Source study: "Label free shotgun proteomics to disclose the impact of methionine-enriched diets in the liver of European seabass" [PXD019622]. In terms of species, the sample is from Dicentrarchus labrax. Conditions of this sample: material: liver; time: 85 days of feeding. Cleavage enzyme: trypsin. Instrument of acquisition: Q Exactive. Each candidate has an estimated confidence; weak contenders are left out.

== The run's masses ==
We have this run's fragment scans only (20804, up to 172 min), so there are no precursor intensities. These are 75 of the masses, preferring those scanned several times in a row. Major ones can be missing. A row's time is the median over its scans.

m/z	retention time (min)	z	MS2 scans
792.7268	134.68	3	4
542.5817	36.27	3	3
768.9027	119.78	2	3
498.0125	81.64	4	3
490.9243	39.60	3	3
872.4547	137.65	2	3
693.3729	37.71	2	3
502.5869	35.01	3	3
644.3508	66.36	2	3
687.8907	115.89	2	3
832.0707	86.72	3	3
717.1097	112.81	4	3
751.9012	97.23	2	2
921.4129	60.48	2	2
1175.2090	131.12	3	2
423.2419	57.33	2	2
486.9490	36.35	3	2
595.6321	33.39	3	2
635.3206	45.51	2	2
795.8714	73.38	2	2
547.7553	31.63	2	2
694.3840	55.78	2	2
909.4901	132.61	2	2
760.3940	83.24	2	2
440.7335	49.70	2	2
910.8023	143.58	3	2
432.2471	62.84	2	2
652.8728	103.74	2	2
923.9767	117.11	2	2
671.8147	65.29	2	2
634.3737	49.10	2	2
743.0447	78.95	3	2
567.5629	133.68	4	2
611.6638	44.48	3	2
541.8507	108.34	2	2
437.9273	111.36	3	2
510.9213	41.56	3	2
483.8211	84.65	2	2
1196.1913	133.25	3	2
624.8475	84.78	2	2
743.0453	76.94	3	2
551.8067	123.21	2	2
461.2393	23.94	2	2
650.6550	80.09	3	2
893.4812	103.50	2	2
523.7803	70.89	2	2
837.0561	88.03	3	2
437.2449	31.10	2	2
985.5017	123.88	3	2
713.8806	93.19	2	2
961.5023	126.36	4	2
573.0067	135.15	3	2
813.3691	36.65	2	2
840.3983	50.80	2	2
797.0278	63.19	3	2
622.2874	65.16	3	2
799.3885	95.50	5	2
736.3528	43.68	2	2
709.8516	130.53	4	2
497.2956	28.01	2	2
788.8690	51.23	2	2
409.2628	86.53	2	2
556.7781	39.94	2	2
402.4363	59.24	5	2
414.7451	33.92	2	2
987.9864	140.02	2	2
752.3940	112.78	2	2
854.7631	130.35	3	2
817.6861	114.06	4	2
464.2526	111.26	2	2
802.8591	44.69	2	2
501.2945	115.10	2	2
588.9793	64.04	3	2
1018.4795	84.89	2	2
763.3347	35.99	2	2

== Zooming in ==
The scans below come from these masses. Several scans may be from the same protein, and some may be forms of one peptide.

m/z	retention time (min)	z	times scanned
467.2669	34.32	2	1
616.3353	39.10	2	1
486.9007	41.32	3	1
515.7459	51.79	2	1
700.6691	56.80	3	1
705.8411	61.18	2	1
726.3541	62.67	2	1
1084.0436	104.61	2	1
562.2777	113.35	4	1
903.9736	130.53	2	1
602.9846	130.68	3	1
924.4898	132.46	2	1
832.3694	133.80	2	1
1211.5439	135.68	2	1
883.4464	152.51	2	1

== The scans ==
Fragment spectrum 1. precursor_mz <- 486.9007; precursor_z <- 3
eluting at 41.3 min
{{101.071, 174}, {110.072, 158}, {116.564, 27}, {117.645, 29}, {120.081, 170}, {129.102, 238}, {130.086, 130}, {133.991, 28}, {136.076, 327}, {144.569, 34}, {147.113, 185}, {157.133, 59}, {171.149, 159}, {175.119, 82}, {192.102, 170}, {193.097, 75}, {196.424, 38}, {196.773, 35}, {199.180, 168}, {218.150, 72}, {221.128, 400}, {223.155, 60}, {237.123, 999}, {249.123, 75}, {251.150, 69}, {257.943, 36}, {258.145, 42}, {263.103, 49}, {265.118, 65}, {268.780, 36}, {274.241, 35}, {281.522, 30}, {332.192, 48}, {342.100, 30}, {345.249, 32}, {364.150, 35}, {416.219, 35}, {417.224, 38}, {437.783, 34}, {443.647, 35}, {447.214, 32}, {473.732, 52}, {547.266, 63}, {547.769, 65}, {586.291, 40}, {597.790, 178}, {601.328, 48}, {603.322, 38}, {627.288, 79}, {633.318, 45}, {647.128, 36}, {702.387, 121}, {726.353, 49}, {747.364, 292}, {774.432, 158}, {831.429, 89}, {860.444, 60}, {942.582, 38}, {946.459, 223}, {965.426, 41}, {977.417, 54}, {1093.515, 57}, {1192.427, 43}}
Fragment assignments: 147.11 is y1 +K | 218.15 is y2 +A | 332.19 is y3 +N | 447.21 is y4 +D | 603.32 is y5 +R | 702.39 is y6 +V | 831.43 is y7 +E | 416.22 is y7++ | 946.46 is y8 +D | 473.73 is y8++ | 547.27 is y9++ +F | 597.79 is y10++ +T | 265.12 is b2 +TY | 129.10 is y1-H2O | 130.09 is y1-NH3 | 586.29 is y5-NH3 | 237.12 is a2 | 221.13 is internal-TF-CO | 249.12 is internal-TF | 263.10 is internal-FD | 364.15 is internal-TFD | 120.08 is Imm-F | 136.08 is Imm-Y | 547.77 is y9++ isotope
Leading candidate: TYTFDEVRDNAK (confident, 99%)
Protein: Nicotinamide phosphoribosyltransferase (nampt1, A0A8C4IQ39)

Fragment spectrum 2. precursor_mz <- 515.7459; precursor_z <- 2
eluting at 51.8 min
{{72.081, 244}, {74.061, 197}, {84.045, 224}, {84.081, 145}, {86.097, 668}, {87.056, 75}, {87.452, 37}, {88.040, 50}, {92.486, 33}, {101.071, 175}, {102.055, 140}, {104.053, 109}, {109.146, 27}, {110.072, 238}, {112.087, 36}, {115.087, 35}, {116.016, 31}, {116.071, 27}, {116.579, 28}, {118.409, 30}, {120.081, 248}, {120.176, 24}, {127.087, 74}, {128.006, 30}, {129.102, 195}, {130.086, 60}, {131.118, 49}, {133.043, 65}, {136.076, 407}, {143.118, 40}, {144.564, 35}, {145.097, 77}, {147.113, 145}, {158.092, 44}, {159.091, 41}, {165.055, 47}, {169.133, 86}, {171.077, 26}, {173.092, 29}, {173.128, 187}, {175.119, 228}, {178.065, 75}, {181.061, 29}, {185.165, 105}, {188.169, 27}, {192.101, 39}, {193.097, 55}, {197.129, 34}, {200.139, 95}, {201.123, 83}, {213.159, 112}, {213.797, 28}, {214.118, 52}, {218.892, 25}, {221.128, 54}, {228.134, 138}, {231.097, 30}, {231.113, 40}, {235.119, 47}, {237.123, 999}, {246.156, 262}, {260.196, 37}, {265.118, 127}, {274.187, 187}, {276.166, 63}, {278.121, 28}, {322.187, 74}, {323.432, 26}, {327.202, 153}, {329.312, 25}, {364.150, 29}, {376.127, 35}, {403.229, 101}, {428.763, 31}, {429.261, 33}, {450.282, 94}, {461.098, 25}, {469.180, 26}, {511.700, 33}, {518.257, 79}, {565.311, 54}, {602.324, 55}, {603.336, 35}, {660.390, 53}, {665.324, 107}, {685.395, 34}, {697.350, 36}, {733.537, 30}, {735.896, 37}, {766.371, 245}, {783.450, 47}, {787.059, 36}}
Against scan 1, the neutral mass is about 428.20 Da lighter. The peaks in common include that scan's b2. Shifted by that mass: that scan's y5 to 175.12 (y1 here), y6 to 274.19 (y2 here), y7 to 403.23 (y3 here), y8 to 518.26 (y4 here).
Fragment assignments: 175.12 is y1 +R | 274.19 is y2 +V | 403.23 is y3 +E | 518.26 is y4 +D | 665.32 is y5 +F | 766.37 is y6 +T | 265.12 is b2 +TY | 158.09 is y1-NH3 | 74.06 is a1 | 237.12 is a2 | 364.15 is internal-TFD | 72.08 is Imm-V | 84.05 is Imm-E-H2O | 88.04 is Imm-D | 102.06 is Imm-E | 112.09 is Imm-R-NH3 | 120.08 is Imm-F | 136.08 is Imm-Y
Leading candidate: TYTFDEVR (confident, 99%)
Protein: Nicotinamide phosphoribosyltransferase (nampt1, A0A8C4IQ39)

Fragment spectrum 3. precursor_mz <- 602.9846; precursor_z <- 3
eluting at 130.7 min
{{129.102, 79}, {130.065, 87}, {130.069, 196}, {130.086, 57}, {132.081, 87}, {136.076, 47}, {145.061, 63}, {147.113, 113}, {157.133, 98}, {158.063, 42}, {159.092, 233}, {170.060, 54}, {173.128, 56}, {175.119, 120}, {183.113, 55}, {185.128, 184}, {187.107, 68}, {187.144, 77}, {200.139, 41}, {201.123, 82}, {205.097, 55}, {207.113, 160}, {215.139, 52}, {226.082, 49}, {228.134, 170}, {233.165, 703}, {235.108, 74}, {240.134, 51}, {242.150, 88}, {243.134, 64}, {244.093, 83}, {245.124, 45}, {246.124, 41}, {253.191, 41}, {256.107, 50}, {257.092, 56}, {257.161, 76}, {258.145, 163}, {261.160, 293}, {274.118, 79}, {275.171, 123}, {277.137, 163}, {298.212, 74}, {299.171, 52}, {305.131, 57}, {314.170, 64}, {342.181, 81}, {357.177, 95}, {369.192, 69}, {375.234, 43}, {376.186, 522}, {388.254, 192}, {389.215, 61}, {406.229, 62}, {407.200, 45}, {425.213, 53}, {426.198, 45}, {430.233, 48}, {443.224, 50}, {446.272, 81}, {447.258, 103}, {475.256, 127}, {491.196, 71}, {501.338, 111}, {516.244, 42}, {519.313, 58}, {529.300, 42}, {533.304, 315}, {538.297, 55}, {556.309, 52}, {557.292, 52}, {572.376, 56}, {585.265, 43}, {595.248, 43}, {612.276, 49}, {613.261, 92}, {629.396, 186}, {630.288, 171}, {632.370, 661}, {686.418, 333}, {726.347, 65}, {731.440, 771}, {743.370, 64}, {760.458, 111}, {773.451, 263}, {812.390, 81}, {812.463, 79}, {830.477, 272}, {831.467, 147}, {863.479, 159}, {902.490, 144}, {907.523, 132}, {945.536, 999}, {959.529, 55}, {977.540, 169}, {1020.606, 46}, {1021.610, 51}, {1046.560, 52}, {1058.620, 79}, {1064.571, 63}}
Fragment assignments: 147.11 is y1 +K | 275.17 is y2 +Q | 388.25 is y3 +L | 501.34 is y4 +L | 572.38 is y5 +A | 629.40 is y6 +G | 686.42 is y7 +G | 773.45 is y8 +S | 830.48 is y9 +G | 977.54 is y10 +F | 1064.57 is y11 +S | 274.12 is b2 +WS | 516.24 is b4 +IE | 630.29 is b5 +N | 743.37 is b6 +I | 129.10 is y1-H2O | 130.09 is y1-NH3 | 257.16 is y2-H2O | 258.15 is y2-NH3 | 812.46 is y9-H2O | 959.53 is y10-H2O | 1046.56 is y11-H2O | 256.11 is b2-H2O | 369.19 is b3-H2O | 612.28 is b5-H2O | 613.26 is b5-NH3 | 726.35 is b6-NH3 | 812.39 is b7-H2O | 246.12 is a2 | 242.15 is internal-GAL | 298.21 is internal-ALL | 299.17 is internal-GGAL | 357.18 is internal-IEN | 159.09 is Imm-W
Leading candidate: WSIENISFGSGGALLQK (confident, 99%)
Protein: Nicotinamide phosphoribosyltransferase (nampt1, A0A8C4IQ39)
Likely co-fragmented peptide: FLDVVVSALSR (2+), giving 175.12 is y1 | 261.16 is b2 | 375.23 is y3 | 376.19 is b3 | 446.27 is y4 | 475.26 is b4 | 533.30 is y5 | 632.37 is y6 | 731.44 is y7 | 945.54 is y9 | 1058.62 is y10

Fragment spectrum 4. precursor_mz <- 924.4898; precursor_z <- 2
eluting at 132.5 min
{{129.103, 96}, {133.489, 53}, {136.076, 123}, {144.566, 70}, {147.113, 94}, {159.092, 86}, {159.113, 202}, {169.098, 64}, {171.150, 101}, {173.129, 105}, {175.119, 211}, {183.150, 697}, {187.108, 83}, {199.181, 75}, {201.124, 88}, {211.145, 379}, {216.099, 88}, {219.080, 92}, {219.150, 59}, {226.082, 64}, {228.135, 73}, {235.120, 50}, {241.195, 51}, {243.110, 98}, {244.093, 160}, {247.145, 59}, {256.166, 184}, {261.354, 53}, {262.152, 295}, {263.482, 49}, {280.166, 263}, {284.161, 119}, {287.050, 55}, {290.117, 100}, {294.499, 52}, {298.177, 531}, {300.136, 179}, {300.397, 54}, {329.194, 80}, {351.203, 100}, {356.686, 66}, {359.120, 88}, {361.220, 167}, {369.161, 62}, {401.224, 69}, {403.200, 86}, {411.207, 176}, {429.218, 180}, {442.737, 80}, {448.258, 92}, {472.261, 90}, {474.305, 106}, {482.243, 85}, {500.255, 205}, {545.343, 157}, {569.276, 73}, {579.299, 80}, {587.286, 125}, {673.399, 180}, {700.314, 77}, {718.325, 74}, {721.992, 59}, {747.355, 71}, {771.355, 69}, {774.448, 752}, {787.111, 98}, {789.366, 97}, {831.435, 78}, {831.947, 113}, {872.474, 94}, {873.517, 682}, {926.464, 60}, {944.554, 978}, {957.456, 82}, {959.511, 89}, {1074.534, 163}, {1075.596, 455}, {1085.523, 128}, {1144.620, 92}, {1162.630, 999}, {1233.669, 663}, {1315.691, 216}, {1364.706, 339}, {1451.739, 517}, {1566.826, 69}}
Fragment assignments: 175.12 is y1 +R | 262.15 is y2 +S | 361.22 is y3 +V | 474.31 is y4 +L | 545.34 is y5 +A | 673.40 is y6 +Q | 774.45 is y7 +T | 873.52 is y8 +V | 944.55 is y9 +A | 1075.60 is y10 +M | 1162.63 is y11 +S | 1233.67 is y12 +A | 1364.71 is y13 +M | 1451.74 is y14 +S | 831.44 is y16++ +PL | 187.11 is b2 +SV | 284.16 is b3 +P | 1074.53 is b11 | 1144.62 is y11-H2O | 169.10 is b2-H2O | 957.46 is b10-H2O | 159.11 is a2 | 256.17 is a3 | 173.13 is internal-LS-CO | 183.15 is internal-PL-CO | 201.12 is internal-LS | 211.15 is internal-PL | 219.08 is internal-SM | 280.17 is internal-PLS-H2O | 290.12 is internal-SMA | 298.18 is internal-PLS | 403.20 is internal-LSMA | 429.22 is internal-PLSM | 500.26 is internal-PLSMA | 587.29 is internal-PLSMAS
Leading candidate: SVPLSMASMAVTQALVSR (confident, 99%)
Protein: OCIA domain-containing protein 1 (LOC127354431, A0A8P4GFD8)

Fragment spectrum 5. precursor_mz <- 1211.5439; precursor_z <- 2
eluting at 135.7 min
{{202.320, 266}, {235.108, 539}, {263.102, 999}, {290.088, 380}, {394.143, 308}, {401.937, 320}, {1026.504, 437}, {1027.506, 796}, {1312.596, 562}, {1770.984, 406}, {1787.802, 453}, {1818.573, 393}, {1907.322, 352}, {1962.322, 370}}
Fragment assignments: 1026.50 is y9 | 1312.60 is y12 +NGD | 1787.80 is y17 | 263.10 is b2 +DF | 394.14 is b3 +M | 235.11 is a2
Leading candidate: DFMIQGGDFVNGDGTGIC[+57.0215]SIYR (tentative, 60%)
Protein: Peptidyl-prolyl cis-trans isomerase (ppih, A0A8C4GL04), if the peptide is right

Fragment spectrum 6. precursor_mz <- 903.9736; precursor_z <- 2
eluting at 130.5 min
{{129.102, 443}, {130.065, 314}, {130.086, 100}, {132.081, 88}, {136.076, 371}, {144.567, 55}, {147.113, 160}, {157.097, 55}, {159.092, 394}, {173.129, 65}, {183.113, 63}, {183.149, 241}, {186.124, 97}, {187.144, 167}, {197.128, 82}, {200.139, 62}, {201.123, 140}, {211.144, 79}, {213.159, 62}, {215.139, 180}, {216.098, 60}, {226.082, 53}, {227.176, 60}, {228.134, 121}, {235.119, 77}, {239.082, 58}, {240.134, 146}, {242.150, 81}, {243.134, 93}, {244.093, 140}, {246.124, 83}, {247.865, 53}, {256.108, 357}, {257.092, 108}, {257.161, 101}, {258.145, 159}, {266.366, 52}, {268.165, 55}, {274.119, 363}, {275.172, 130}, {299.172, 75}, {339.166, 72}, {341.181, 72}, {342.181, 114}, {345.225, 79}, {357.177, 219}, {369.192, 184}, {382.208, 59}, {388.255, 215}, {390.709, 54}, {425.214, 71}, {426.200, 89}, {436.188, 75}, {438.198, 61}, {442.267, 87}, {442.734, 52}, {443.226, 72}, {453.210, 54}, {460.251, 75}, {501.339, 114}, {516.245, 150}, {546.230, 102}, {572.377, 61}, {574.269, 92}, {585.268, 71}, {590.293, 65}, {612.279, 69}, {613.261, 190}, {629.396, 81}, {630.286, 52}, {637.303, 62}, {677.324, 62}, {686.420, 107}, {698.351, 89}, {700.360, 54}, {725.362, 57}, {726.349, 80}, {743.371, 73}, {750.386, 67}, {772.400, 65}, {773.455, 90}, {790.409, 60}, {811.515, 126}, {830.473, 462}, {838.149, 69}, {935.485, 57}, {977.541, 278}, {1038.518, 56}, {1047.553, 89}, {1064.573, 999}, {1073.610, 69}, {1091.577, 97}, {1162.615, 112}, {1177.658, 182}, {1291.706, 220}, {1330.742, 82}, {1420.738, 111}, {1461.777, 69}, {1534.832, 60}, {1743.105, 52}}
The same neutral mass as scan 3, at another charge and at about the same time. Shared peaks include that scan's y4, y5, y6, y7, y8, y9, y10 and y11.
Fragment assignments: 147.11 is y1 +K | 275.17 is y2 +Q | 388.26 is y3 +L | 501.34 is y4 +L | 572.38 is y5 +A | 629.40 is y6 +G | 686.42 is y7 +G | 773.46 is y8 +S | 830.47 is y9 +G | 977.54 is y10 +F | 1064.57 is y11 +S | 1177.66 is y12 +I | 1291.71 is y13 +N | 1420.74 is y14 +E | 274.12 is b2 +WS | 516.25 is b4 +IE | 630.29 is b5 +N | 743.37 is b6 +I | 129.10 is y1-H2O | 130.09 is y1-NH3 | 257.16 is y2-H2O | 258.15 is y2-NH3 | 1047.55 is y11-NH3 | 256.11 is b2-H2O | 369.19 is b3-H2O | 612.28 is b5-H2O | 613.26 is b5-NH3 | 725.36 is b6-H2O | 726.35 is b6-NH3 | 246.12 is a2 | 173.13 is internal-SI-CO | 183.11 is internal-SI-H2O | 200.14 is internal-NI-CO | 201.12 is internal-SI | 215.14 is internal-IE-CO | 216.10 is internal-EN-CO | 226.08 is internal-EN-H2O | 227.18 is internal-LL | 228.13 is internal-NI | 242.15 is internal-LQ | 243.13 is internal-IE | 244.09 is internal-EN | 299.17 is internal-GGAL | 339.17 is internal-IEN-H2O | 357.18 is internal-IEN | 159.09 is Imm-W
Leading candidate: WSIENISFGSGGALLQK (confident, 99%)
Protein: Nicotinamide phosphoribosyltransferase (nampt1, A0A8C4IQ39)

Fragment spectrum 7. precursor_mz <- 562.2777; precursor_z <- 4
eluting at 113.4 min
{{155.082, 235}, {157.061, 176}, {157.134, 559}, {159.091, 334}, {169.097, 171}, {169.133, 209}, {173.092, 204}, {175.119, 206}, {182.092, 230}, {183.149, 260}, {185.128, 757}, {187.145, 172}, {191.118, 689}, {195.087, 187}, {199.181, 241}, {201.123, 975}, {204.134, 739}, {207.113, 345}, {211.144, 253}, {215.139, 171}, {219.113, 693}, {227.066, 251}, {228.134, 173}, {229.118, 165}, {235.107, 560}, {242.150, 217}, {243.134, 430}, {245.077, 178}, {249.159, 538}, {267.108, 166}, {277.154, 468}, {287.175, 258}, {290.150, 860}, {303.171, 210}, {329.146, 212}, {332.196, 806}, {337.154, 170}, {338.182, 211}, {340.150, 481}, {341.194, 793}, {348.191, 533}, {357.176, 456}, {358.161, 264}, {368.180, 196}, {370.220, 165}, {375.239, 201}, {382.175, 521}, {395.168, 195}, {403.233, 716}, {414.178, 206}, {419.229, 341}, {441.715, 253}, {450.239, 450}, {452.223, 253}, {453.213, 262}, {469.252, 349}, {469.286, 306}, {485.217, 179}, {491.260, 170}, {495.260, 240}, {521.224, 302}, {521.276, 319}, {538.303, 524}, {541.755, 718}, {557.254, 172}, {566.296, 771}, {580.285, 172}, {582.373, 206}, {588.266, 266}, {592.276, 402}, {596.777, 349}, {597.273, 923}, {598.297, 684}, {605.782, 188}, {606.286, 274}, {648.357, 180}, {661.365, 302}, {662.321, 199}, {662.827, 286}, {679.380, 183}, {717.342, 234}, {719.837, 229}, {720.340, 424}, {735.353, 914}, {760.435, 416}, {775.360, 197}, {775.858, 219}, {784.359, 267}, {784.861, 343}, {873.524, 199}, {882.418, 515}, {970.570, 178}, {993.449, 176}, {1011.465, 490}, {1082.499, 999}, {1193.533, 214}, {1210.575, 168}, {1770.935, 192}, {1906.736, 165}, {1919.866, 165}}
Fragment assignments: 204.13 is y2 +GK | 341.19 is y3 +H | 469.25 is y4 +Q | 598.30 is y5 +E | 735.35 is y6 +H | 368.18 is y6++ | 882.42 is y7 +F | 441.72 is y7++ | 1011.47 is y8 +E | 1082.50 is y9 +A | 541.76 is y9++ | 605.78 is y10++ +Q | 662.32 is y11++ +L | 719.84 is y12++ +D | 784.36 is y13++ +E | 185.13 is b2 +LA | 332.20 is b3 +F | 403.23 is b4 +A | 566.30 is b5 +Y | 679.38 is b6 +L | 452.22 is y4-NH3 | 580.29 is y5-H2O | 717.34 is y6-H2O | 993.45 is y8-H2O | 1193.53 is y10-NH3 | 596.78 is y10-H2O++ | 597.27 is y10-NH3++ | 775.36 is y13-H2O++ | 661.37 is b6-H2O | 157.13 is a2 | 375.24 is a4 | 538.30 is a5 | 191.12 is internal-AF-CO | 195.09 is internal-HG | 201.12 is internal-DL-CO | 207.11 is internal-AY-CO | 215.14 is internal-LE-CO | 219.11 is internal-AF | 227.07 is internal-ED-H2O | 229.12 is internal-DL | 235.11 is internal-AY | 242.15 is internal-LQ | 243.13 is internal-LE | 245.08 is internal-ED | 249.16 is internal-YL-CO | 267.11 is internal-HE | 277.15 is internal-YL | 290.15 is internal-AFA | 329.15 is internal-QAE | 340.15 is internal-LED-H2O | 348.19 is internal-AYL | 357.18 is internal-DLQ | 358.16 is internal-LED | 382.18 is internal-FAY | 395.17 is internal-HEQ | 414.18 is internal-EFH | 453.21 is internal-AFAY | 495.26 is internal-FAYL | 521.22 is internal-YLED | 606.29 is y10++ isotope | 662.83 is y11++ isotope | 775.86 is y13-H2O++ isotope | 784.86 is y13++ isotope
Leading candidate: LAFAYLEDLQAEFHEQHGK (confident, 99%)
Protein: SEC22 homolog B, vesicle trafficking protein b (sec22bb, A0A8P4GKE9)

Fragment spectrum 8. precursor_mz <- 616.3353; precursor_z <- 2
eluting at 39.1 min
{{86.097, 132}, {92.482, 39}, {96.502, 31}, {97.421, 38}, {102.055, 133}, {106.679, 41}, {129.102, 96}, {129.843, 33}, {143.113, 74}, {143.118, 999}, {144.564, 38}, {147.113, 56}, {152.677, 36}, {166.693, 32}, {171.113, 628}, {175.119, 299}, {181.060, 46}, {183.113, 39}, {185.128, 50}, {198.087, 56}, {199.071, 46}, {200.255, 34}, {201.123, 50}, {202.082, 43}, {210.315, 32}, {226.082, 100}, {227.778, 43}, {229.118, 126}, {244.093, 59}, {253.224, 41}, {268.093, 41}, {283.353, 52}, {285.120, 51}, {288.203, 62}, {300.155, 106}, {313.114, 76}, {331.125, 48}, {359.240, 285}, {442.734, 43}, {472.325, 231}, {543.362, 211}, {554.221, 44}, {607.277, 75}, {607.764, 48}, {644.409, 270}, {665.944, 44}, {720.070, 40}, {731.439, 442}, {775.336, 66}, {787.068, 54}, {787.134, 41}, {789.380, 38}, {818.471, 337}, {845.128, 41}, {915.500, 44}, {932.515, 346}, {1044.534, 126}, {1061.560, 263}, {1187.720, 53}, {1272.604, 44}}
Fragment assignments: 175.12 is y1 +R | 288.20 is y2 +I | 359.24 is y3 +A | 472.33 is y4 +I | 543.36 is y5 +A | 644.41 is y6 +T | 731.44 is y7 +S | 818.47 is y8 +S | 932.52 is y9 +N | 1061.56 is y10 +E | 171.11 is b2 +AV | 300.16 is b3 +E | 1044.53 is y10-NH3 | 143.12 is a2 | 185.13 is internal-AI | 201.12 is internal-VE-CO | 202.08 is internal-NS | 226.08 is internal-EN-H2O | 229.12 is internal-VE | 244.09 is internal-EN | 313.11 is internal-ENS-H2O | 331.13 is internal-ENS | 86.10 is Imm-L/I | 102.06 is Imm-E
Leading candidate: AVENSSTAIAIR (confident, 99%)
Protein: Proteasome subunit alpha type (psma3, A0A8P4G2A1)

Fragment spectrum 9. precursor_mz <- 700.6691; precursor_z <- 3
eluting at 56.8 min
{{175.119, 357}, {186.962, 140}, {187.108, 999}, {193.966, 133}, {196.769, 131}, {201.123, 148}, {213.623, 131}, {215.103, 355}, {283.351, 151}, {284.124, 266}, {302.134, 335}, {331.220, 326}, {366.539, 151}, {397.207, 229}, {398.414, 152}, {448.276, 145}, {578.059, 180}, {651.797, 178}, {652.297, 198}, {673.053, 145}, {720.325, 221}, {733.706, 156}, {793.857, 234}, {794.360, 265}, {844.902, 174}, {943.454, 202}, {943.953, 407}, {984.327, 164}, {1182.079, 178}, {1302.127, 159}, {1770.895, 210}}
Fragment assignments: none made
Leading candidate: not identified

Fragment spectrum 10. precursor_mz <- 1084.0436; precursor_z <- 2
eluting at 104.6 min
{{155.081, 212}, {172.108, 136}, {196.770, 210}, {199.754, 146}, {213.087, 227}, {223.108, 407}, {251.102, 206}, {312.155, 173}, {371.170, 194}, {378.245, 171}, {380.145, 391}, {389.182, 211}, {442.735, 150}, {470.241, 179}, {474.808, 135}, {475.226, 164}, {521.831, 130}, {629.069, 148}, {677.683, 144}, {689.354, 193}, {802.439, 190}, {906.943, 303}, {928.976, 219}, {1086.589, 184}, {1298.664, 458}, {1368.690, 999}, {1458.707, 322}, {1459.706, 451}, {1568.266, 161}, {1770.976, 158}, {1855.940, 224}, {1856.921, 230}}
Fragment assignments: 1368.69 is y13 | 1855.94 is y18 | 213.09 is b2 +DP | 312.16 is b3 +V | 389.18 is internal-PGFS
Leading candidate: DPVPGFSVPAAEHSTITAWGK (tentative, 60%)
Protein: Nicotinamide phosphoribosyltransferase (nampt1, A0A8C4IQ39), if the peptide is right

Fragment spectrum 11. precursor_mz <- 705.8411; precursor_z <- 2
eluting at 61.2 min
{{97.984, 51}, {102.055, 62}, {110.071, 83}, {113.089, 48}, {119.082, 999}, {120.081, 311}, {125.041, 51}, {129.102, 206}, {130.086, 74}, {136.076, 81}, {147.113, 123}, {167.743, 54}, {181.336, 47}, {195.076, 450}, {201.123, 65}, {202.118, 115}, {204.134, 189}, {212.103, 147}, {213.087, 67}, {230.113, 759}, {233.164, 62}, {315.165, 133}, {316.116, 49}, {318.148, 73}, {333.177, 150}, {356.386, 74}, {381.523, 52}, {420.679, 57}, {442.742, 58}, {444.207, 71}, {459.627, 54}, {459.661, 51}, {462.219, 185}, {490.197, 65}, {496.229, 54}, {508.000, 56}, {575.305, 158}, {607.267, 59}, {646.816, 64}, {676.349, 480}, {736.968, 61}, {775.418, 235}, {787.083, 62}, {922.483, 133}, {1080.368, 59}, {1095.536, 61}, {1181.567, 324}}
Fragment assignments: 147.11 is y1 +K | 204.13 is y2 +G | 333.18 is y3 +E | 462.22 is y4 +E | 575.31 is y5 +L | 676.35 is y6 +T | 775.42 is y7 +V | 922.48 is y8 +F | 1181.57 is y11 +SGD | 230.11 is b2 +TQ | 129.10 is y1-H2O | 130.09 is y1-NH3 | 315.17 is y3-H2O | 444.21 is y4-H2O | 212.10 is b2-H2O | 213.09 is b2-NH3 | 202.12 is a2 | 201.12 is internal-VT | 316.12 is internal-EEG | 102.06 is Imm-E | 120.08 is Imm-F
Leading candidate: TQSGDFVTLEEGK (confident, 99%)
Protein: Nicotinamide phosphoribosyltransferase (nampt1, A0A8C4IQ39)

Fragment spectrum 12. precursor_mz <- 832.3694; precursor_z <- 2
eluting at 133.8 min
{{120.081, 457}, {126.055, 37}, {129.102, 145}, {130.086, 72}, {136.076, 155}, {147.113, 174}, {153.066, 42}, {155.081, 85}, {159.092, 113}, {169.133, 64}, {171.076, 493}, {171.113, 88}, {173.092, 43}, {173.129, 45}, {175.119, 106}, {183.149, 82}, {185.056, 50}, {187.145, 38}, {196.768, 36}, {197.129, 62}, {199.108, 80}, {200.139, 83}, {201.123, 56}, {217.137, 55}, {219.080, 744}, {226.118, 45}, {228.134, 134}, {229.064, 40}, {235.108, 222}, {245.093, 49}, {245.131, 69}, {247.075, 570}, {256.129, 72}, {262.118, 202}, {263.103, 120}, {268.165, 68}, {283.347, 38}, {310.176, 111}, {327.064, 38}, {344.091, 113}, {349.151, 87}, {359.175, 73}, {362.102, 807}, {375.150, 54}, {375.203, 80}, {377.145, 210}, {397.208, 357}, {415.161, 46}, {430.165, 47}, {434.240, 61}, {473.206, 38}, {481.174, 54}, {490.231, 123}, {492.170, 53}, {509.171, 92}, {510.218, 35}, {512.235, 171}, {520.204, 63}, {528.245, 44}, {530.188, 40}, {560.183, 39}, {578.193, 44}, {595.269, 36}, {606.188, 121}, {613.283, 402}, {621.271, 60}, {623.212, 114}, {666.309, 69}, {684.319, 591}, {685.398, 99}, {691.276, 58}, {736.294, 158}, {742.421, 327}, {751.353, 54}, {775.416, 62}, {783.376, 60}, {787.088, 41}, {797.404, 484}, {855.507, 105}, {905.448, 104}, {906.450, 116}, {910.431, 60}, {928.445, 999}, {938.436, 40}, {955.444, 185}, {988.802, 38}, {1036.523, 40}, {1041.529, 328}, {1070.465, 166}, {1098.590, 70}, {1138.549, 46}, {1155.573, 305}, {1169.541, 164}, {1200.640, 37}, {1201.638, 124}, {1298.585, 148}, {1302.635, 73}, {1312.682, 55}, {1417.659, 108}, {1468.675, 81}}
Fragment assignments: 147.11 is y1 +K | 310.18 is y2 +Y | 397.21 is y3 +S | 512.24 is y4 +D | 613.28 is y5 +T | 684.32 is y6 +A | 797.40 is y7 +L | 928.45 is y8 +M | 1041.53 is y9 +I | 1155.57 is y10 +N | 1302.64 is y11 +F | 1417.66 is y12 +D | 247.08 is b2 +DM | 362.10 is b3 +D | 509.17 is b4 +F | 623.21 is b5 +N | 736.29 is b6 +I | 129.10 is y1-H2O | 130.09 is y1-NH3 | 595.27 is y5-H2O | 666.31 is y6-H2O | 910.43 is y8-H2O | 1138.55 is y10-NH3 | 229.06 is b2-H2O | 344.09 is b3-H2O | 606.19 is b5-NH3 | 219.08 is a2 | 481.17 is a4 | 155.08 is internal-AT-H2O | 173.09 is internal-AT | 200.14 is internal-NI-CO | 217.14 is internal-IM-CO | 228.13 is internal-NI | 235.11 is internal-DF-CO | 245.13 is internal-IM | 262.12 is internal-FN | 263.10 is internal-DF | 359.18 is internal-NIM | 375.15 is internal-ATDS | 375.20 is internal-FNI | 377.15 is internal-DFN | 490.23 is internal-DFNI | 120.08 is Imm-F | 136.08 is Imm-Y
Leading candidate: DMDFNIMLATDSYK (confident, 99%)
Protein: Nicotinamide phosphoribosyltransferase (nampt1, A0A8C4IQ39)

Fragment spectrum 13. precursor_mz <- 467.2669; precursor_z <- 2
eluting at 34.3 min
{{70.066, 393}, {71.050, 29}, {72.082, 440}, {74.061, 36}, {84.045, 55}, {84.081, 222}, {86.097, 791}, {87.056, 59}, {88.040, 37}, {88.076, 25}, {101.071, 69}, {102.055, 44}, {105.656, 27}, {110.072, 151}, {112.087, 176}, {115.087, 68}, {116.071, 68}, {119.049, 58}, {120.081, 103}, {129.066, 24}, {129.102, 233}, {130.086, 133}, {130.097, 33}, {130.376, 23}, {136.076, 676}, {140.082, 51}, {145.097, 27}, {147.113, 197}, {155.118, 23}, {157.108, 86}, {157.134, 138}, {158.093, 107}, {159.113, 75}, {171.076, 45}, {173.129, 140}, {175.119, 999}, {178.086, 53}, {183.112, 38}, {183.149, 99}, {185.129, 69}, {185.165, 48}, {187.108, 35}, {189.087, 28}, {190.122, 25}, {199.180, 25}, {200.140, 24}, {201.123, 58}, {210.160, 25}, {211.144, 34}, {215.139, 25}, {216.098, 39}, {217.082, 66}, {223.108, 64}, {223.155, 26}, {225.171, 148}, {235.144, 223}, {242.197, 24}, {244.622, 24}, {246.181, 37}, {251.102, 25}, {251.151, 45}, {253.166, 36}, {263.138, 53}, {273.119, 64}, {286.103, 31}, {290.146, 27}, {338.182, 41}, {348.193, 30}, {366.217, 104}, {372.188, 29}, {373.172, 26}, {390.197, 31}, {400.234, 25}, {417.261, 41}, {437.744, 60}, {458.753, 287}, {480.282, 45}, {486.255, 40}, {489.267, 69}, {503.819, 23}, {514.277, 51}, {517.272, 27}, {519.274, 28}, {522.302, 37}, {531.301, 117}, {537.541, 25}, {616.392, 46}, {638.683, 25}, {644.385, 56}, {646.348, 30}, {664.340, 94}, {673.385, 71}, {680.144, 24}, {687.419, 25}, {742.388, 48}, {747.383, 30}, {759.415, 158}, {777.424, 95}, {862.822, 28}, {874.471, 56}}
Fragment assignments: 175.12 is y1 +R | 290.15 is y2 +D | 517.27 is y4 +NI | 664.34 is y5 +F | 777.42 is y6 +I | 417.26 is b3 +RIF | 531.30 is b4 +N | 644.39 is b5 +I | 759.42 is b6 +D | 157.11 is y1-H2O | 158.09 is y1-NH3 | 273.12 is y2-NH3 | 253.17 is b2-NH3 | 400.23 is b3-NH3 | 514.28 is b4-NH3 | 742.39 is b6-NH3 | 242.20 is a2 | 616.39 is a5 | 458.75 is prec-NH3++ | 86.10 is Imm-L/I | 87.06 is Imm-N | 88.04 is Imm-D | 112.09 is Imm-R-NH3 | 120.08 is Imm-F
Leading candidate: RIFNIDR (confident, 99%)
Protein: Proteasome subunit alpha type (psma3, A0A8P4G2A1)

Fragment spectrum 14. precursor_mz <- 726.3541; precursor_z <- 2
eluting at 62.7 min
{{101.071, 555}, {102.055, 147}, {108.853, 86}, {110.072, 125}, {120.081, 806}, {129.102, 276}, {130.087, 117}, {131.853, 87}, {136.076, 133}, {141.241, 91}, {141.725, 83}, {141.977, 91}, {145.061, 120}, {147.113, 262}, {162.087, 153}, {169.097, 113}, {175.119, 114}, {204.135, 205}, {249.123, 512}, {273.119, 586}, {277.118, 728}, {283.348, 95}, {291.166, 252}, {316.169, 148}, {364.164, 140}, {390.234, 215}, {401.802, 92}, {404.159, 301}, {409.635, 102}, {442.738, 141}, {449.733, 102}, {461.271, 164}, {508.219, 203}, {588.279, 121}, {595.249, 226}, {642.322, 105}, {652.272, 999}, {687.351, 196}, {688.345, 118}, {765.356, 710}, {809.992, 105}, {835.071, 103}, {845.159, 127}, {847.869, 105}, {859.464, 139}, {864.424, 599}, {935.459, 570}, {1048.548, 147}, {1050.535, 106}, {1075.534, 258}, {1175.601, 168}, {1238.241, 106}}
Fragment assignments: 147.11 is y1 +K | 204.14 is y2 +G | 364.16 is y3 +C[+57.0215] | 508.22 is y5 +SG | 595.25 is y6 +S | 652.27 is y7 +G | 765.36 is y8 +I | 864.42 is y9 +V | 935.46 is y10 +A | 1048.55 is y11 +L | 145.06 is b2 +SG | 273.12 is b3 +Q | 404.16 is b4 +M | 588.28 is b6 +LA | 687.35 is b7 +V | 129.10 is y1-H2O | 130.09 is y1-NH3 | 316.17 is internal-MLA | 101.07 is Imm-Q
Leading candidate: SGQMLAVIGSSGC[+57.0215]GK (confident, 99%)
Protein: ATP-binding cassette sub-family G member 8 (abcg8, A0A8C4IBD8)

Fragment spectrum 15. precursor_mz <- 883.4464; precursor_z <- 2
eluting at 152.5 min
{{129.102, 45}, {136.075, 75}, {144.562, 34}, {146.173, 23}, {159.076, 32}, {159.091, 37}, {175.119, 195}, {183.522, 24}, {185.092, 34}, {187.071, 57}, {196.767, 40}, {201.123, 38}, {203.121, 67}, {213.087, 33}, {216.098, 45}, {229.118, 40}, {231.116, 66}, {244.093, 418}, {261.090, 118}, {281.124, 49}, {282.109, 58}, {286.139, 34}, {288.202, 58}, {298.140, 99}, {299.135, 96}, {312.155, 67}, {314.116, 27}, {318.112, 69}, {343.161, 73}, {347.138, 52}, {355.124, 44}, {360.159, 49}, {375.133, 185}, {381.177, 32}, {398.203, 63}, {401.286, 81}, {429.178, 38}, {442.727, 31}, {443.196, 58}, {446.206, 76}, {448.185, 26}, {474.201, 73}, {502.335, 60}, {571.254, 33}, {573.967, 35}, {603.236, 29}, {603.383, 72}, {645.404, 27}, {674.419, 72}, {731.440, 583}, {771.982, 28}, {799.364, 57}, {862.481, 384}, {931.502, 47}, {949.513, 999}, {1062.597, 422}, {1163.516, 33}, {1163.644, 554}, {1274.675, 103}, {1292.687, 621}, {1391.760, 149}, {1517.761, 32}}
Fragment assignments: none made
Leading candidate: not identified

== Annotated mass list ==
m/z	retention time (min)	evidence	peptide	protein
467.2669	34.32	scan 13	RIFNIDR	psma3
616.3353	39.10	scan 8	AVENSSTAIAIR	psma3
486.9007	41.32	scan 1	TYTFDEVRDNAK	nampt1
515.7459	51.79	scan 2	TYTFDEVR	nampt1
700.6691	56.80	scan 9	unlabelled	-
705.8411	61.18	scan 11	TQSGDFVTLEEGK	nampt1
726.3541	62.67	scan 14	SGQMLAVIGSSGC[+57.0215]GK	abcg8
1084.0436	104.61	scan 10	DPVPGFSVPAAEHSTITAWGK (uncertain)	nampt1, if the peptide is right
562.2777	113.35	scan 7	LAFAYLEDLQAEFHEQHGK	sec22bb
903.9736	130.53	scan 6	WSIENISFGSGGALLQK	nampt1
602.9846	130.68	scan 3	WSIENISFGSGGALLQK	nampt1
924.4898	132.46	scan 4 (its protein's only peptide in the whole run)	SVPLSMASMAVTQALVSR	OCIA domain-containing protein 1 (A0A8P4GFD8) (rests on one peptide)
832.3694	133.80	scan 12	DMDFNIMLATDSYK	nampt1
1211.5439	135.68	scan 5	DFMIQGGDFVNGDGTGIC[+57.0215]SIYR (uncertain)	ppih, if the peptide is right
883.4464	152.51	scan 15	unlabelled	-

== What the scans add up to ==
- Scans 1, 2, 3, 6, 11 and 12: 5 peptides of Nicotinamide phosphoribosyltransferase (nampt1, A0A8C4IQ39). These scans cover residues 5-18, 372-388, 434-446 and 469-480 of its 491 residues. Scan 10 may belong here too.
- Scans 8 and 13: 2 peptides of Proteasome subunit alpha type (psma3, A0A8P4G2A1). These scans cover residues 30-41 and 66-72 of its 255 residues.